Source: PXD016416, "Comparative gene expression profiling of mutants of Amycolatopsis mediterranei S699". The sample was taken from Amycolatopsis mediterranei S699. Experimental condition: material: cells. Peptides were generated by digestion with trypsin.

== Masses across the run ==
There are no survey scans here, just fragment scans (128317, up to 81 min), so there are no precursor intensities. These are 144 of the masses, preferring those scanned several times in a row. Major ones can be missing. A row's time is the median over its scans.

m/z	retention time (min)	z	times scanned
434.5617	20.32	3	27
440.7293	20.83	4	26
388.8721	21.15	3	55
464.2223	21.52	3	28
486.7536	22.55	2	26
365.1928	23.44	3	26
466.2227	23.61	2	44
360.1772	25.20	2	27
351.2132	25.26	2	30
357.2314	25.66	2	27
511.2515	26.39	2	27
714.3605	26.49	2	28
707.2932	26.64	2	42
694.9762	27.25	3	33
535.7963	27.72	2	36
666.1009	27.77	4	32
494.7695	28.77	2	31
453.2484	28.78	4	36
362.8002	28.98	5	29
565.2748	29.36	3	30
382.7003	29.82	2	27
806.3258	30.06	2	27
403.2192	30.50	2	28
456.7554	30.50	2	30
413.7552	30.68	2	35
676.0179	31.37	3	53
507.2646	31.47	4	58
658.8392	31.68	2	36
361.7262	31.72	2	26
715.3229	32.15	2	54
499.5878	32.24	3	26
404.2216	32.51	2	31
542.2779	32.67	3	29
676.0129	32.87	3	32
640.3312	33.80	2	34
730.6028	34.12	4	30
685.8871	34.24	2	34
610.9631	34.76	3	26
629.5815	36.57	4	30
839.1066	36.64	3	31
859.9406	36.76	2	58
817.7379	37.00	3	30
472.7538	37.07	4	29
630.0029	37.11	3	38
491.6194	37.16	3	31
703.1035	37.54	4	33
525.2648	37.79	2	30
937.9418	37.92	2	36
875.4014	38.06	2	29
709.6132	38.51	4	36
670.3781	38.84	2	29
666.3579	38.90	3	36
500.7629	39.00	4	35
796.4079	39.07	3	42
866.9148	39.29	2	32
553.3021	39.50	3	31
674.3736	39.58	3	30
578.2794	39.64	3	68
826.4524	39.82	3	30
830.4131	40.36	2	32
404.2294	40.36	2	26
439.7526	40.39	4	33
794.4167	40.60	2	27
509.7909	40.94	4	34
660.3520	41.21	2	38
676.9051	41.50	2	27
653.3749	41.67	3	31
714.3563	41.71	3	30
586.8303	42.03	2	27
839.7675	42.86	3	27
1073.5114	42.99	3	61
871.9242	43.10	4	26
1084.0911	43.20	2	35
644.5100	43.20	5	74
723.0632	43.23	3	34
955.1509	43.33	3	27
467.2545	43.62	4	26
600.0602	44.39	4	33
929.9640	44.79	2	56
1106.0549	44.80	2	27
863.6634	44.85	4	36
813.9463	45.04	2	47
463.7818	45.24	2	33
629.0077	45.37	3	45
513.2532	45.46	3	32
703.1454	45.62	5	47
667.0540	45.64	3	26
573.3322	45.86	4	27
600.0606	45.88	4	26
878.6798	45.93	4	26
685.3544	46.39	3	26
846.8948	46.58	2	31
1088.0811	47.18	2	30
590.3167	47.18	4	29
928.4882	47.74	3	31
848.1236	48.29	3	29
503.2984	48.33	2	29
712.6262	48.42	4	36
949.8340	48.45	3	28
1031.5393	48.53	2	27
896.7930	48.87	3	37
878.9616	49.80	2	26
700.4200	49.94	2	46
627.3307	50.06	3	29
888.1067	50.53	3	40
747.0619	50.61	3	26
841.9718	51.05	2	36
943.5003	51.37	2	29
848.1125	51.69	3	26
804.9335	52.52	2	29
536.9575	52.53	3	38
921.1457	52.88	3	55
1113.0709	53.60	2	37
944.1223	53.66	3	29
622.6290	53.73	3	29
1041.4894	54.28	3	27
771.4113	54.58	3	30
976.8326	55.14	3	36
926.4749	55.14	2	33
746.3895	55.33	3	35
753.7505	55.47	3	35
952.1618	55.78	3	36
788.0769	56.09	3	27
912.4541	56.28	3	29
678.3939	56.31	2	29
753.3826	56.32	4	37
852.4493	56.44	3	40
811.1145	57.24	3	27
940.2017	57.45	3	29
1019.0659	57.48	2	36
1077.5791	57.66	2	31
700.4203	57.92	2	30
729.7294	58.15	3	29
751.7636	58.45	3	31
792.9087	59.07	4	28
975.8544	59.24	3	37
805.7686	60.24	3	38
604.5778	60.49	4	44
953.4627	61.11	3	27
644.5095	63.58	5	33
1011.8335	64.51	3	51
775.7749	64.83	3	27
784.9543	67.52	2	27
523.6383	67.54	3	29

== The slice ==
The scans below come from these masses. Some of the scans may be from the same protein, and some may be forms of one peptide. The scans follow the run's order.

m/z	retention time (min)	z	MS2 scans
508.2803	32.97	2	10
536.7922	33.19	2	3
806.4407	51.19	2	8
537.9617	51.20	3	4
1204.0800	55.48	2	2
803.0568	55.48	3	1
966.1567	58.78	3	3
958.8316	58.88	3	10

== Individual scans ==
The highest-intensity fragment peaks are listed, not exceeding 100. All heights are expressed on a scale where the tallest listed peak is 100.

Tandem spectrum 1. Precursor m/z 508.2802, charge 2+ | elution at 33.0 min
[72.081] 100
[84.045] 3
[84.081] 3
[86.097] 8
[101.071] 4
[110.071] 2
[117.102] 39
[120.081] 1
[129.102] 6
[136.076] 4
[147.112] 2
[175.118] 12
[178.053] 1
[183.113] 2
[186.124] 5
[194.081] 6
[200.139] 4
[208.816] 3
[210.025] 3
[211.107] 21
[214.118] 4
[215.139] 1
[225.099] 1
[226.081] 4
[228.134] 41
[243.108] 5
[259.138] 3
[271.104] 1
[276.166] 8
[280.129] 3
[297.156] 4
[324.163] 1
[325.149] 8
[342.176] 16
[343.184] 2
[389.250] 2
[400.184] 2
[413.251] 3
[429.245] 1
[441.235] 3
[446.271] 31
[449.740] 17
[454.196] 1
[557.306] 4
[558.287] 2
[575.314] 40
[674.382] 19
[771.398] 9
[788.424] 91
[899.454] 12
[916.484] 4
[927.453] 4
Fragment matches: 175.118: y1 | 276.166: y2 | 389.250: y3 | 446.271: y4 | 575.314: y5 | 674.382: y6 | 788.424: y7 | 916.484: y8 | 228.134: b2 | 342.176: b3 | 259.138: y2-17 | 429.245: y4-17 | 557.306: y5-18 | 558.287: y5-17 | 771.398: y7-17 | 899.454: y8-17 | 449.740: y8-18(2+) | 211.107: b2-17 | 324.163: b3-18 | 325.149: b3-17 | 200.139: a2 | 186.124: internal NV-28 | 214.118: internal NV | 215.139: internal IT | 243.108: internal QN | 400.184: internal NVEG | 72.081: imm V | 84.045: imm E-18 | 86.097: imm L/I | 101.071: imm Q
Sequence: VQNVEGITR
Reliability: very high

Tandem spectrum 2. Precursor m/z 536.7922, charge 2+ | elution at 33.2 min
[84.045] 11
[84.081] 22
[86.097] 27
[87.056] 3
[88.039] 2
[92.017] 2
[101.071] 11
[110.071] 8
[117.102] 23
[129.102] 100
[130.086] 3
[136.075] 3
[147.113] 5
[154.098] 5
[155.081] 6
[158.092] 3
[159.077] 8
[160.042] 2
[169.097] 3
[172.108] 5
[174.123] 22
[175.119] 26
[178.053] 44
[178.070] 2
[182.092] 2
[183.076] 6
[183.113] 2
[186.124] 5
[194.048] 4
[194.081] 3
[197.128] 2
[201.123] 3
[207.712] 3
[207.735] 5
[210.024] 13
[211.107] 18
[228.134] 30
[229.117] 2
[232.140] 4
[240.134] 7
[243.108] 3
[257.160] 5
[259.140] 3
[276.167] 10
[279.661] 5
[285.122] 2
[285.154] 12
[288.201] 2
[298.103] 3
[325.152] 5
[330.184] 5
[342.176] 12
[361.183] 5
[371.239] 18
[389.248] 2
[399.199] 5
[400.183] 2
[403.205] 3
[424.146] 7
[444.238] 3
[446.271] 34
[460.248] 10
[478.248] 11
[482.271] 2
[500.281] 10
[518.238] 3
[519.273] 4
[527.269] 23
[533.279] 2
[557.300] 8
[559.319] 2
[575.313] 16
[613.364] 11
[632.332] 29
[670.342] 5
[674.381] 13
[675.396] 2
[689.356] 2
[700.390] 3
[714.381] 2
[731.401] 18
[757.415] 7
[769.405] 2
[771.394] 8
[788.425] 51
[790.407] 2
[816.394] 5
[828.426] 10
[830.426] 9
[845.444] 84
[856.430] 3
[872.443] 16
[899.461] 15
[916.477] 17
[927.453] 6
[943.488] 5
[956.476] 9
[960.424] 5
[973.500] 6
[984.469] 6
Fragment matches: 175.119: y1 | 276.167: y2 | 389.248: y3 | 446.271: y4 | 632.332: y5 | 731.401: y6 | 845.444: y7 | 973.500: y8 | 228.134: b2 | 342.176: b3 | 158.092: y1-17 | 259.140: y2-17 | 371.239: y3-18 | 714.381: y6-17 | 828.426: y7-17 | 956.476: y8-17 | 478.248: y8-18(2+) | 211.107: b2-17 | 325.152: b3-17 | 400.183: internal NVE[Carbamidomethyl] | 84.045: imm Q-17 | 86.097: imm L/I | 87.056: imm N | 101.071: imm Q
Sequence: VQNVE[Carbamidomethyl]GITR
Reliability: low
Next best: [Carbamidomethyl]-VQNVEGITR - very low

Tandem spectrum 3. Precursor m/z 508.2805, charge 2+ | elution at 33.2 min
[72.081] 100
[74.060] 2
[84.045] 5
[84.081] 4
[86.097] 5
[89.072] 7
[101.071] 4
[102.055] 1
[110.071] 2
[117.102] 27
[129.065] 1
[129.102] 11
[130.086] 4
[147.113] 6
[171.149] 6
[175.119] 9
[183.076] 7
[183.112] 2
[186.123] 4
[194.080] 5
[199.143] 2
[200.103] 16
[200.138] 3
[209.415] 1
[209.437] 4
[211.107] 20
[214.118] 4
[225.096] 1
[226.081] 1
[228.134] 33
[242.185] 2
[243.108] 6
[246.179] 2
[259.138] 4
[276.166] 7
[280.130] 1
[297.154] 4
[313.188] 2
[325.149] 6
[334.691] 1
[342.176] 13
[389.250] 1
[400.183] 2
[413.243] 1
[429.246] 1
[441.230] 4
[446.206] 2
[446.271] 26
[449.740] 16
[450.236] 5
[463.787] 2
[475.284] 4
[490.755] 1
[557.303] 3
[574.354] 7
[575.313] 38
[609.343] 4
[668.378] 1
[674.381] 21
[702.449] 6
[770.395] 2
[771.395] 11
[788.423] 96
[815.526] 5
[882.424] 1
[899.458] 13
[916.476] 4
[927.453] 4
The same precursor as scan 1 and at about the same time. The peaks in common include scan 1's y1, y2, y3, y4, y5, y6, y7 and y8.
Fragment matches: 175.119: y1 | 276.166: y2 | 389.250: y3 | 446.271: y4 | 575.313: y5 | 674.381: y6 | 788.423: y7 | 916.476: y8 | 228.134: b2 | 342.176: b3 | 259.138: y2-17 | 429.246: y4-17 | 557.303: y5-18 | 771.395: y7-17 | 899.458: y8-17 | 449.740: y8-18(2+) | 450.236: y8-17(2+) | 211.107: b2-17 | 325.149: b3-17 | 200.138: a2 | 186.123: internal NV-28 | 214.118: internal NV | 243.108: internal QN | 400.183: internal NVEG | 72.081: imm V | 74.060: imm T | 84.045: imm E-18 | 86.097: imm L/I | 101.071: imm Q | 102.055: imm E
Sequence: VQNVEGITR
Reliability: very high

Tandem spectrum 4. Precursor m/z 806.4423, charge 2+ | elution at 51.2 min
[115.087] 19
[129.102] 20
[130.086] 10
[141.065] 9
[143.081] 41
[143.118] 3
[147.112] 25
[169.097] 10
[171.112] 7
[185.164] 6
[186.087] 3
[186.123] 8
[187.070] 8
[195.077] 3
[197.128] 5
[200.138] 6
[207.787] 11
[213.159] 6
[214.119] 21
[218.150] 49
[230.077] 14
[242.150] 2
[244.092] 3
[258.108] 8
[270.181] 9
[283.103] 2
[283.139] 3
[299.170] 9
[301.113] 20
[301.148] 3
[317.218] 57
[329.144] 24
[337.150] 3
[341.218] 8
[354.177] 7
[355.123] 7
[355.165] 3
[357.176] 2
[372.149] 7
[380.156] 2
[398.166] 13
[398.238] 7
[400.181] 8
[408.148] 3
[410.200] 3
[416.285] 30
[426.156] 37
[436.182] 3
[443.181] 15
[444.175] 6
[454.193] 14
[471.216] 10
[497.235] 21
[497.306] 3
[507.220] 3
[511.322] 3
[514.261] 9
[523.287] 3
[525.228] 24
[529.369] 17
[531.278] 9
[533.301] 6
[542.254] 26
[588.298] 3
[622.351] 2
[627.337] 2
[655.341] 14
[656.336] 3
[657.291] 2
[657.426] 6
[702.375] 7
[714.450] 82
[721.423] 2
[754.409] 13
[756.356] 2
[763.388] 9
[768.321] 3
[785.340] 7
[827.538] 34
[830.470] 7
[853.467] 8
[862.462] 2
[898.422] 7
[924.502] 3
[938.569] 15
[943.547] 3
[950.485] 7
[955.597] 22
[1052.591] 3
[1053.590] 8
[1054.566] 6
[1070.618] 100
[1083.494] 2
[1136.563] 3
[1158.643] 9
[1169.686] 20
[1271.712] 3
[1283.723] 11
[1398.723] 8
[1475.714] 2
Fragment matches: 147.112: y1 | 218.150: y2 | 317.218: y3 | 416.285: y4 | 529.369: y5 | 657.426: y6 | 714.450: y7 | 827.538: y8 | 955.597: y9 | 1070.618: y10 | 1169.686: y11 | 1283.723: y12 | 143.081: b2 | 214.119: b3 | 329.144: b4 | 542.254: b6 | 785.340: b8 | 898.422: b9 | 1083.494: b11 | 129.102: y1-18 | 130.086: y1-17 | 200.138: y2-18 | 938.569: y9-17 | 1053.590: y10-17 | 426.156: b5-17 | 525.228: b6-17 | 768.321: b8-17 | 115.087: a2 | 186.123: a3 | 301.148: a4 | 514.261: a6 | 143.118: internal LG-28 | 171.112: internal LG | 185.164: internal LV-28 | 186.087: internal GQ | 187.070: internal AD | 213.159: internal LV | 230.077: internal DN | 242.150: internal QL | 244.092: internal DQ | 258.108: internal AAD | 270.181: internal VVA | 299.170: internal QLG | 301.113: internal ADN | 341.218: internal QLV | 357.176: internal DQL | 372.149: internal AADN | 398.238: internal GQLV | 400.181: internal ADNV | 444.175: internal DNVD
Sequence: AAADNVDQLGQLVVAK
Reliability: very high

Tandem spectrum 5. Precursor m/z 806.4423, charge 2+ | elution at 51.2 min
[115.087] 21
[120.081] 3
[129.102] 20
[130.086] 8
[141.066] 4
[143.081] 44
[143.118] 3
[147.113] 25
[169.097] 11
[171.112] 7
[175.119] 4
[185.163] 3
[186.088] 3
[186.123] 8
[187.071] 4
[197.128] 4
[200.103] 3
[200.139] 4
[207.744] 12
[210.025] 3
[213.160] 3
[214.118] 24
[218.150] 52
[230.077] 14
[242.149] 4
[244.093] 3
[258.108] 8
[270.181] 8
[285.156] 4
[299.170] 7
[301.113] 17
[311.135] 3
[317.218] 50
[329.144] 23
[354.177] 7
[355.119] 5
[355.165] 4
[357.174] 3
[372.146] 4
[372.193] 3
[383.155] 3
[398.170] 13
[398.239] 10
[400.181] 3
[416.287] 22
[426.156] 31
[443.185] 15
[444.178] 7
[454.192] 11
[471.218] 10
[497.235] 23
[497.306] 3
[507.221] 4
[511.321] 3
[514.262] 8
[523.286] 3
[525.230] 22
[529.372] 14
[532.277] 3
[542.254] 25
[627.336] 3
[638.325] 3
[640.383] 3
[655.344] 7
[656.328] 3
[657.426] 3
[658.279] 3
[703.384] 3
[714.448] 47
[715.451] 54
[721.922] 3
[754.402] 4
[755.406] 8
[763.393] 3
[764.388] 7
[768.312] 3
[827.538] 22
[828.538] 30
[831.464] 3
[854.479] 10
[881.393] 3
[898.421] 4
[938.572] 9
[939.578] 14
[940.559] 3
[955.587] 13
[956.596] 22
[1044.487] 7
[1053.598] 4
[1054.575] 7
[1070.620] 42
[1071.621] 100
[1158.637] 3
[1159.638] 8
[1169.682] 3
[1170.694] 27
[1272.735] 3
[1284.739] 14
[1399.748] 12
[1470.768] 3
The same precursor as scan 4 and at about the same time. Recurring here: that scan's y4, y5, y6, y7, y8, y9, y10 and y11.
Fragment matches: 147.113: y1 | 218.150: y2 | 317.218: y3 | 416.287: y4 | 529.372: y5 | 657.426: y6 | 714.448: y7 | 827.538: y8 | 955.587: y9 | 1070.620: y10 | 1169.682: y11 | 143.081: b2 | 214.118: b3 | 329.144: b4 | 443.185: b5 | 542.254: b6 | 898.421: b9 | 129.102: y1-18 | 130.086: y1-17 | 200.139: y2-18 | 938.572: y9-17 | 1053.598: y10-17 | 311.135: b4-18 | 426.156: b5-17 | 525.230: b6-17 | 768.312: b8-17 | 881.393: b9-17 | 115.087: a2 | 186.123: a3 | 514.262: a6 | 143.118: internal LG-28 | 171.112: internal LG | 185.163: internal LV-28 | 186.088: internal GQ | 187.071: internal AD | 213.160: internal LV | 230.077: internal DN | 242.149: internal QL | 244.093: internal DQ | 258.108: internal AAD | 270.181: internal VVA | 299.170: internal QLG | 301.113: internal ADN | 357.174: internal DQL | 398.239: internal GQLV | 400.181: internal ADNV
Sequence: AAADNVDQLGQLVVAK
Reliability: very high

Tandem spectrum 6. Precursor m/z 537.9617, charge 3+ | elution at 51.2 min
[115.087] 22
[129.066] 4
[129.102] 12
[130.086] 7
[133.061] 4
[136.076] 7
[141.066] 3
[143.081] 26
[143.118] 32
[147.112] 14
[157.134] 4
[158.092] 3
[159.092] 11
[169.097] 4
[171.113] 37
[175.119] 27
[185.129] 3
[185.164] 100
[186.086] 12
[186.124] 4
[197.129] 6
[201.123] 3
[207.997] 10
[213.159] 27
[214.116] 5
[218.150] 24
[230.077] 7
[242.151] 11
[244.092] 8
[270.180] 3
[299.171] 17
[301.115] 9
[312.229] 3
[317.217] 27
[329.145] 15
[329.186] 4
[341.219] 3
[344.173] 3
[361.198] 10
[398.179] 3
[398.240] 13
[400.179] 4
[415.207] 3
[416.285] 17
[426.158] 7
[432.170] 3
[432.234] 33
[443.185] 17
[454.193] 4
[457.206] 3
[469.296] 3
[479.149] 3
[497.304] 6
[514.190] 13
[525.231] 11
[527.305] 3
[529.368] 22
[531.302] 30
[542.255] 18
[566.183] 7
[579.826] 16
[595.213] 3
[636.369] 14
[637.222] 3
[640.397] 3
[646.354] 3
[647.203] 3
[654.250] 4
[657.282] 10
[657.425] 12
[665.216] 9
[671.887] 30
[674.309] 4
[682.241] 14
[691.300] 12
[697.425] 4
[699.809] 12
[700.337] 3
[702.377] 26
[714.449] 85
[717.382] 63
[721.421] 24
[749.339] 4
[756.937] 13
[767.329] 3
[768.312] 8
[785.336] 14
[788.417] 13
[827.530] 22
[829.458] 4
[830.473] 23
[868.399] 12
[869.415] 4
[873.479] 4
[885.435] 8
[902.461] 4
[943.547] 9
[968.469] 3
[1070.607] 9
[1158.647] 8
Same neutral mass as scan 4, in a different charge state and at about the same time. Recurring here: scan 4's y2, y3, y4, y5, y6, y7, y8 and y10.
Fragment matches: 147.112: y1 | 218.150: y2 | 317.217: y3 | 416.285: y4 | 529.368: y5 | 657.425: y6 | 714.449: y7 | 827.530: y8 | 1070.607: y10 | 143.081: b2 | 214.116: b3 | 329.145: b4 | 443.185: b5 | 542.255: b6 | 657.282: b7 | 785.336: b8 | 129.102: y1-18 | 130.086: y1-17 | 201.123: y2-17 | 640.397: y6-17 | 697.425: y7-17 | 527.305: y10-17(2+) | 426.158: b5-17 | 525.231: b6-17 | 767.329: b8-18 | 768.312: b8-17 | 115.087: a2 | 186.124: a3 | 299.171: internal QLG | 301.115: internal ADN | 312.229: internal LVV | 398.240: internal GQLV | 400.179: internal ADNV
Sequence: AAADNVDQLGQLVVAK
Reliability: very high
Likely co-fragmented peptide: VAVALSQLKGEEVLR, charge 3, m/z 537.99; its peaks: 171.113: b2 | 175.119: y1 | 270.180: b3 | 341.219: b4 | 702.377: y6 | 830.473: y7 | 943.547: y8 | 1158.647: y10

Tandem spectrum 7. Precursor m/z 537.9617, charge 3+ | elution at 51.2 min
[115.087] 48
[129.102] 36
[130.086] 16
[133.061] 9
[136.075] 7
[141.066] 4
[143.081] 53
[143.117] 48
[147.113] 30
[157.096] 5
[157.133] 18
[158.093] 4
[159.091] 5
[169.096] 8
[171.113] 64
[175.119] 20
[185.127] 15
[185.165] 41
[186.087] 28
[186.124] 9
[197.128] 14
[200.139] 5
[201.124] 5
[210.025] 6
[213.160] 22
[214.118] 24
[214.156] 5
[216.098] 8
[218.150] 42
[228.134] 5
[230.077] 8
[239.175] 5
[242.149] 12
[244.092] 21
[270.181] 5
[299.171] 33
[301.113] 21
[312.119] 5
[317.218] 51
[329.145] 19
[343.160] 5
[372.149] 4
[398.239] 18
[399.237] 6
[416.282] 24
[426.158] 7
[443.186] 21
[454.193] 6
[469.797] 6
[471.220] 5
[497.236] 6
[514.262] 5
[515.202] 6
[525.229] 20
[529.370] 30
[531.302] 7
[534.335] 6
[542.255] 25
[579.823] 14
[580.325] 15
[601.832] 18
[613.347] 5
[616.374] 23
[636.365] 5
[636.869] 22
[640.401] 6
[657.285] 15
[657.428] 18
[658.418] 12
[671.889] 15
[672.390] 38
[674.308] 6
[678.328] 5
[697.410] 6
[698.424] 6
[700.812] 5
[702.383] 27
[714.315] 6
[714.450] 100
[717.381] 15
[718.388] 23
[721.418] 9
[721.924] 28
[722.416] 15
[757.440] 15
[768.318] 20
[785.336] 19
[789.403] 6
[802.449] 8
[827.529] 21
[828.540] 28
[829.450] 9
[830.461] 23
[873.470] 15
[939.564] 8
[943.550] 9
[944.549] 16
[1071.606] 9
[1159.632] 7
Same precursor as scan 6 and at about the same time. Shared peaks include scan 6's y1, y2, y3, y4, y5, y6, y7 and y8.
Fragment matches: 147.113: y1 | 218.150: y2 | 317.218: y3 | 416.282: y4 | 529.370: y5 | 657.428: y6 | 714.450: y7 | 827.529: y8 | 143.081: b2 | 214.118: b3 | 329.145: b4 | 443.186: b5 | 542.255: b6 | 657.285: b7 | 785.336: b8 | 129.102: y1-18 | 130.086: y1-17 | 200.139: y2-18 | 201.124: y2-17 | 640.401: y6-17 | 426.158: b5-17 | 525.229: b6-17 | 768.318: b8-17 | 115.087: a2 | 186.124: a3 | 514.262: a6 | 270.181: internal VVA | 299.171: internal QLG | 301.113: internal ADN | 343.160: internal VDQ | 372.149: internal AADN | 398.239: internal GQLV
Sequence: AAADNVDQLGQLVVAK
Reliability: very high

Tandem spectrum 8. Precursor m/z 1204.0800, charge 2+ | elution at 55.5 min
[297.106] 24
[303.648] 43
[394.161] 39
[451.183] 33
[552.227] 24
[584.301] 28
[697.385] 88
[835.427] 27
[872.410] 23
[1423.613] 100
Fragment matches: 297.106: y2 | 394.161: y3 | 451.183: y4 | 552.227: y5 | 1423.613: y14 | 584.301: b7 | 697.385: b8
Sequence: AAAVAAEISSIPGVTSSEDVTGPYD
Reliability: high

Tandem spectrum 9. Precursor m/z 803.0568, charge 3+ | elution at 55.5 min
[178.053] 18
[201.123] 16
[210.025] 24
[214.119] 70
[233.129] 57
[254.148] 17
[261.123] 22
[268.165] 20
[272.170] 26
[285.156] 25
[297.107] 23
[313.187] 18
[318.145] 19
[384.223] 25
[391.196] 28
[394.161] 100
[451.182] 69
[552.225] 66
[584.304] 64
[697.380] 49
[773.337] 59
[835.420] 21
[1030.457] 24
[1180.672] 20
Same neutral mass as scan 8, at another charge and at about the same time. The peaks in common include scan 8's b7, y2, y3, y4 and y5.
Fragment matches: 297.107: y2 | 394.161: y3 | 451.182: y4 | 552.225: y5 | 214.119: b3 | 313.187: b4 | 384.223: b5 | 584.304: b7 | 201.123: internal IS | 233.129: internal PY-28 | 254.148: internal PGV | 261.123: internal PY | 268.165: internal IPG | 318.145: internal GPY
Sequence: AAAVAAEISSIPGVTSSEDVTGPYD
Reliability: high

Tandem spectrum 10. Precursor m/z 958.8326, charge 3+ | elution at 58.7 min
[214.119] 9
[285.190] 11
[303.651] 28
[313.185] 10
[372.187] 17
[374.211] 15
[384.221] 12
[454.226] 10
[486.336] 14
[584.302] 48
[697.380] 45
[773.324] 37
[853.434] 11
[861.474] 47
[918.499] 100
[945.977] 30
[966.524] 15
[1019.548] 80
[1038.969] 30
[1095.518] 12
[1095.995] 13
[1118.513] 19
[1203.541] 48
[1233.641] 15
Compared with scan 9, the neutral mass is about 467.33 Da heavier. Shared peaks include that scan's b3, b4, b5 and b7. Shifted by that mass: that scan's y3 to 861.474 (y7 here), y4 to 918.499 (y8 here), y5 to 1019.548 (y9 here).
Fragment matches: 486.336: y4 | 861.474: y7 | 918.499: y8 | 1019.548: y9 | 1233.641: y11 | 945.977: y18(2+) | 214.119: b3 | 313.185: b4 | 384.221: b5 | 584.302: b7 | 697.380: b8 | 853.434: b10-18 | 966.524: b11-18 | 285.190: a4
Sequence: AAAVAAEISSIPGVTSSEDVTGPYDVIVR
Reliability: high

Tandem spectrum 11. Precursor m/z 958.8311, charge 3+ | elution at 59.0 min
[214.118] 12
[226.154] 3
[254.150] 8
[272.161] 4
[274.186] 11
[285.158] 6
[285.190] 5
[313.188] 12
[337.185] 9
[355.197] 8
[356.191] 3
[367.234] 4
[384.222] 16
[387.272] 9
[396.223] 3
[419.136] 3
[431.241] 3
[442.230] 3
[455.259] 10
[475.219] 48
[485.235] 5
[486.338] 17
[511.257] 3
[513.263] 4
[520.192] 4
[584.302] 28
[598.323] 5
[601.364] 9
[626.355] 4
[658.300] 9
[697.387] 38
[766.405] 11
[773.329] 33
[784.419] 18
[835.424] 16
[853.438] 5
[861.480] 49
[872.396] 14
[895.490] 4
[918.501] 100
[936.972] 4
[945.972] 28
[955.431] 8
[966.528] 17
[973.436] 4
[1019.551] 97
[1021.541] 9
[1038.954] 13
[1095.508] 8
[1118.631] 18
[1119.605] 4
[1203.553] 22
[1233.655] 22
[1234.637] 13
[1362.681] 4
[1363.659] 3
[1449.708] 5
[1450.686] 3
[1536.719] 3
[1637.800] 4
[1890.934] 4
The same precursor as scan 10 and at about the same time. Recurring here: that scan's b7, b8, y4, y7, y8, y9, y11 and y18(2+).
Fragment matches: 274.186: y2 | 387.272: y3 | 486.338: y4 | 601.364: y5 | 861.480: y7 | 431.241: y7(2+) | 918.501: y8 | 1019.551: y9 | 1118.631: y10 | 1233.655: y11 | 1362.681: y12 | 1449.708: y13 | 1637.800: y15 | 1890.934: y18 | 945.972: y18(2+) | 214.118: b3 | 313.188: b4 | 384.222: b5 | 455.259: b6 | 584.302: b7 | 697.387: b8 | 784.419: b9 | 936.972: y18-18(2+) | 766.405: b9-18 | 853.438: b10-18 | 966.528: b11-18 | 285.190: a4 | 254.150: internal PGV | 355.197: internal SIPG | 367.234: internal IPGV | 419.136: internal SSED | 442.230: internal PGVTS | 475.219: internal PYDV
Sequence: AAAVAAEISSIPGVTSSEDVTGPYDVIVR
Reliability: very high

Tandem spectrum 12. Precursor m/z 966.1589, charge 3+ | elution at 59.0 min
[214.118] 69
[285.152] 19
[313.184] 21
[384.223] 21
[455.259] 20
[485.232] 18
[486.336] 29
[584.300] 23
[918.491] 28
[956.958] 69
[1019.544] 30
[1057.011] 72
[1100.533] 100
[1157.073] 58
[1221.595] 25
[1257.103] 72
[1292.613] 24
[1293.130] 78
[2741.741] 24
Fragment matches: 486.336: y4 | 918.491: y8 | 1019.544: y9 | 956.958: y18(2+) | 1057.011: y20(2+) | 1100.533: y21(2+) | 1157.073: y22(2+) | 1221.595: y23(2+) | 1257.103: y24(2+) | 214.118: b3 | 313.184: b4 | 384.223: b5 | 455.259: b6 | 584.300: b7
Sequence: AAAVAAEISSIPGVTSSEDVTGPYDVIVR and a sodium ion in place of a proton (+21.982 Da), position not fixed by the fragments
Reliability: low

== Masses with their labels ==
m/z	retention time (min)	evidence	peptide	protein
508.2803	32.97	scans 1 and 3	VQNVEGITR	Lrp/AsnC family transcriptional regulator (A0A9R0NTF5)
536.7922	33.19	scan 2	VQNVE[Carbamidomethyl]GITR (only a guess)	Lrp/AsnC family transcriptional regulator (A0A9R0NTF5), if the peptide is right
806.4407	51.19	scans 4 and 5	AAADNVDQLGQLVVAK	Lrp/AsnC family transcriptional regulator (A0A9R0NTF5)
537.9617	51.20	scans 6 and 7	AAADNVDQLGQLVVAK	Lrp/AsnC family transcriptional regulator (A0A9R0NTF5)
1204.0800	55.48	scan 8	AAAVAAEISSIPGVTSSEDVTGPYD	Lrp/AsnC family transcriptional regulator (A0A9R0NTF5)
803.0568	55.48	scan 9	AAAVAAEISSIPGVTSSEDVTGPYD	Lrp/AsnC family transcriptional regulator (A0A9R0NTF5)
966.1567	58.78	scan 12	AAAVAAEISSIPGVTSSEDVTGPYDVIVR with a sodium ion in place of a proton (+21.982 Da) (unlocalised) (only a guess)	Lrp/AsnC family transcriptional regulator (A0A9R0NTF5), if the peptide is right
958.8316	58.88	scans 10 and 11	AAAVAAEISSIPGVTSSEDVTGPYDVIVR	Lrp/AsnC family transcriptional regulator (A0A9R0NTF5)

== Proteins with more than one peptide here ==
- Scans 1, 3, 4, 5, 6, 7, 8, 9, 10 and 11: 4 peptides of Lrp/AsnC family transcriptional regulator (RAM_08855, A0A9R0NTF5). These scans cover residues 15-68 of its 77 residues. Scans 2 and 12 may belong here too.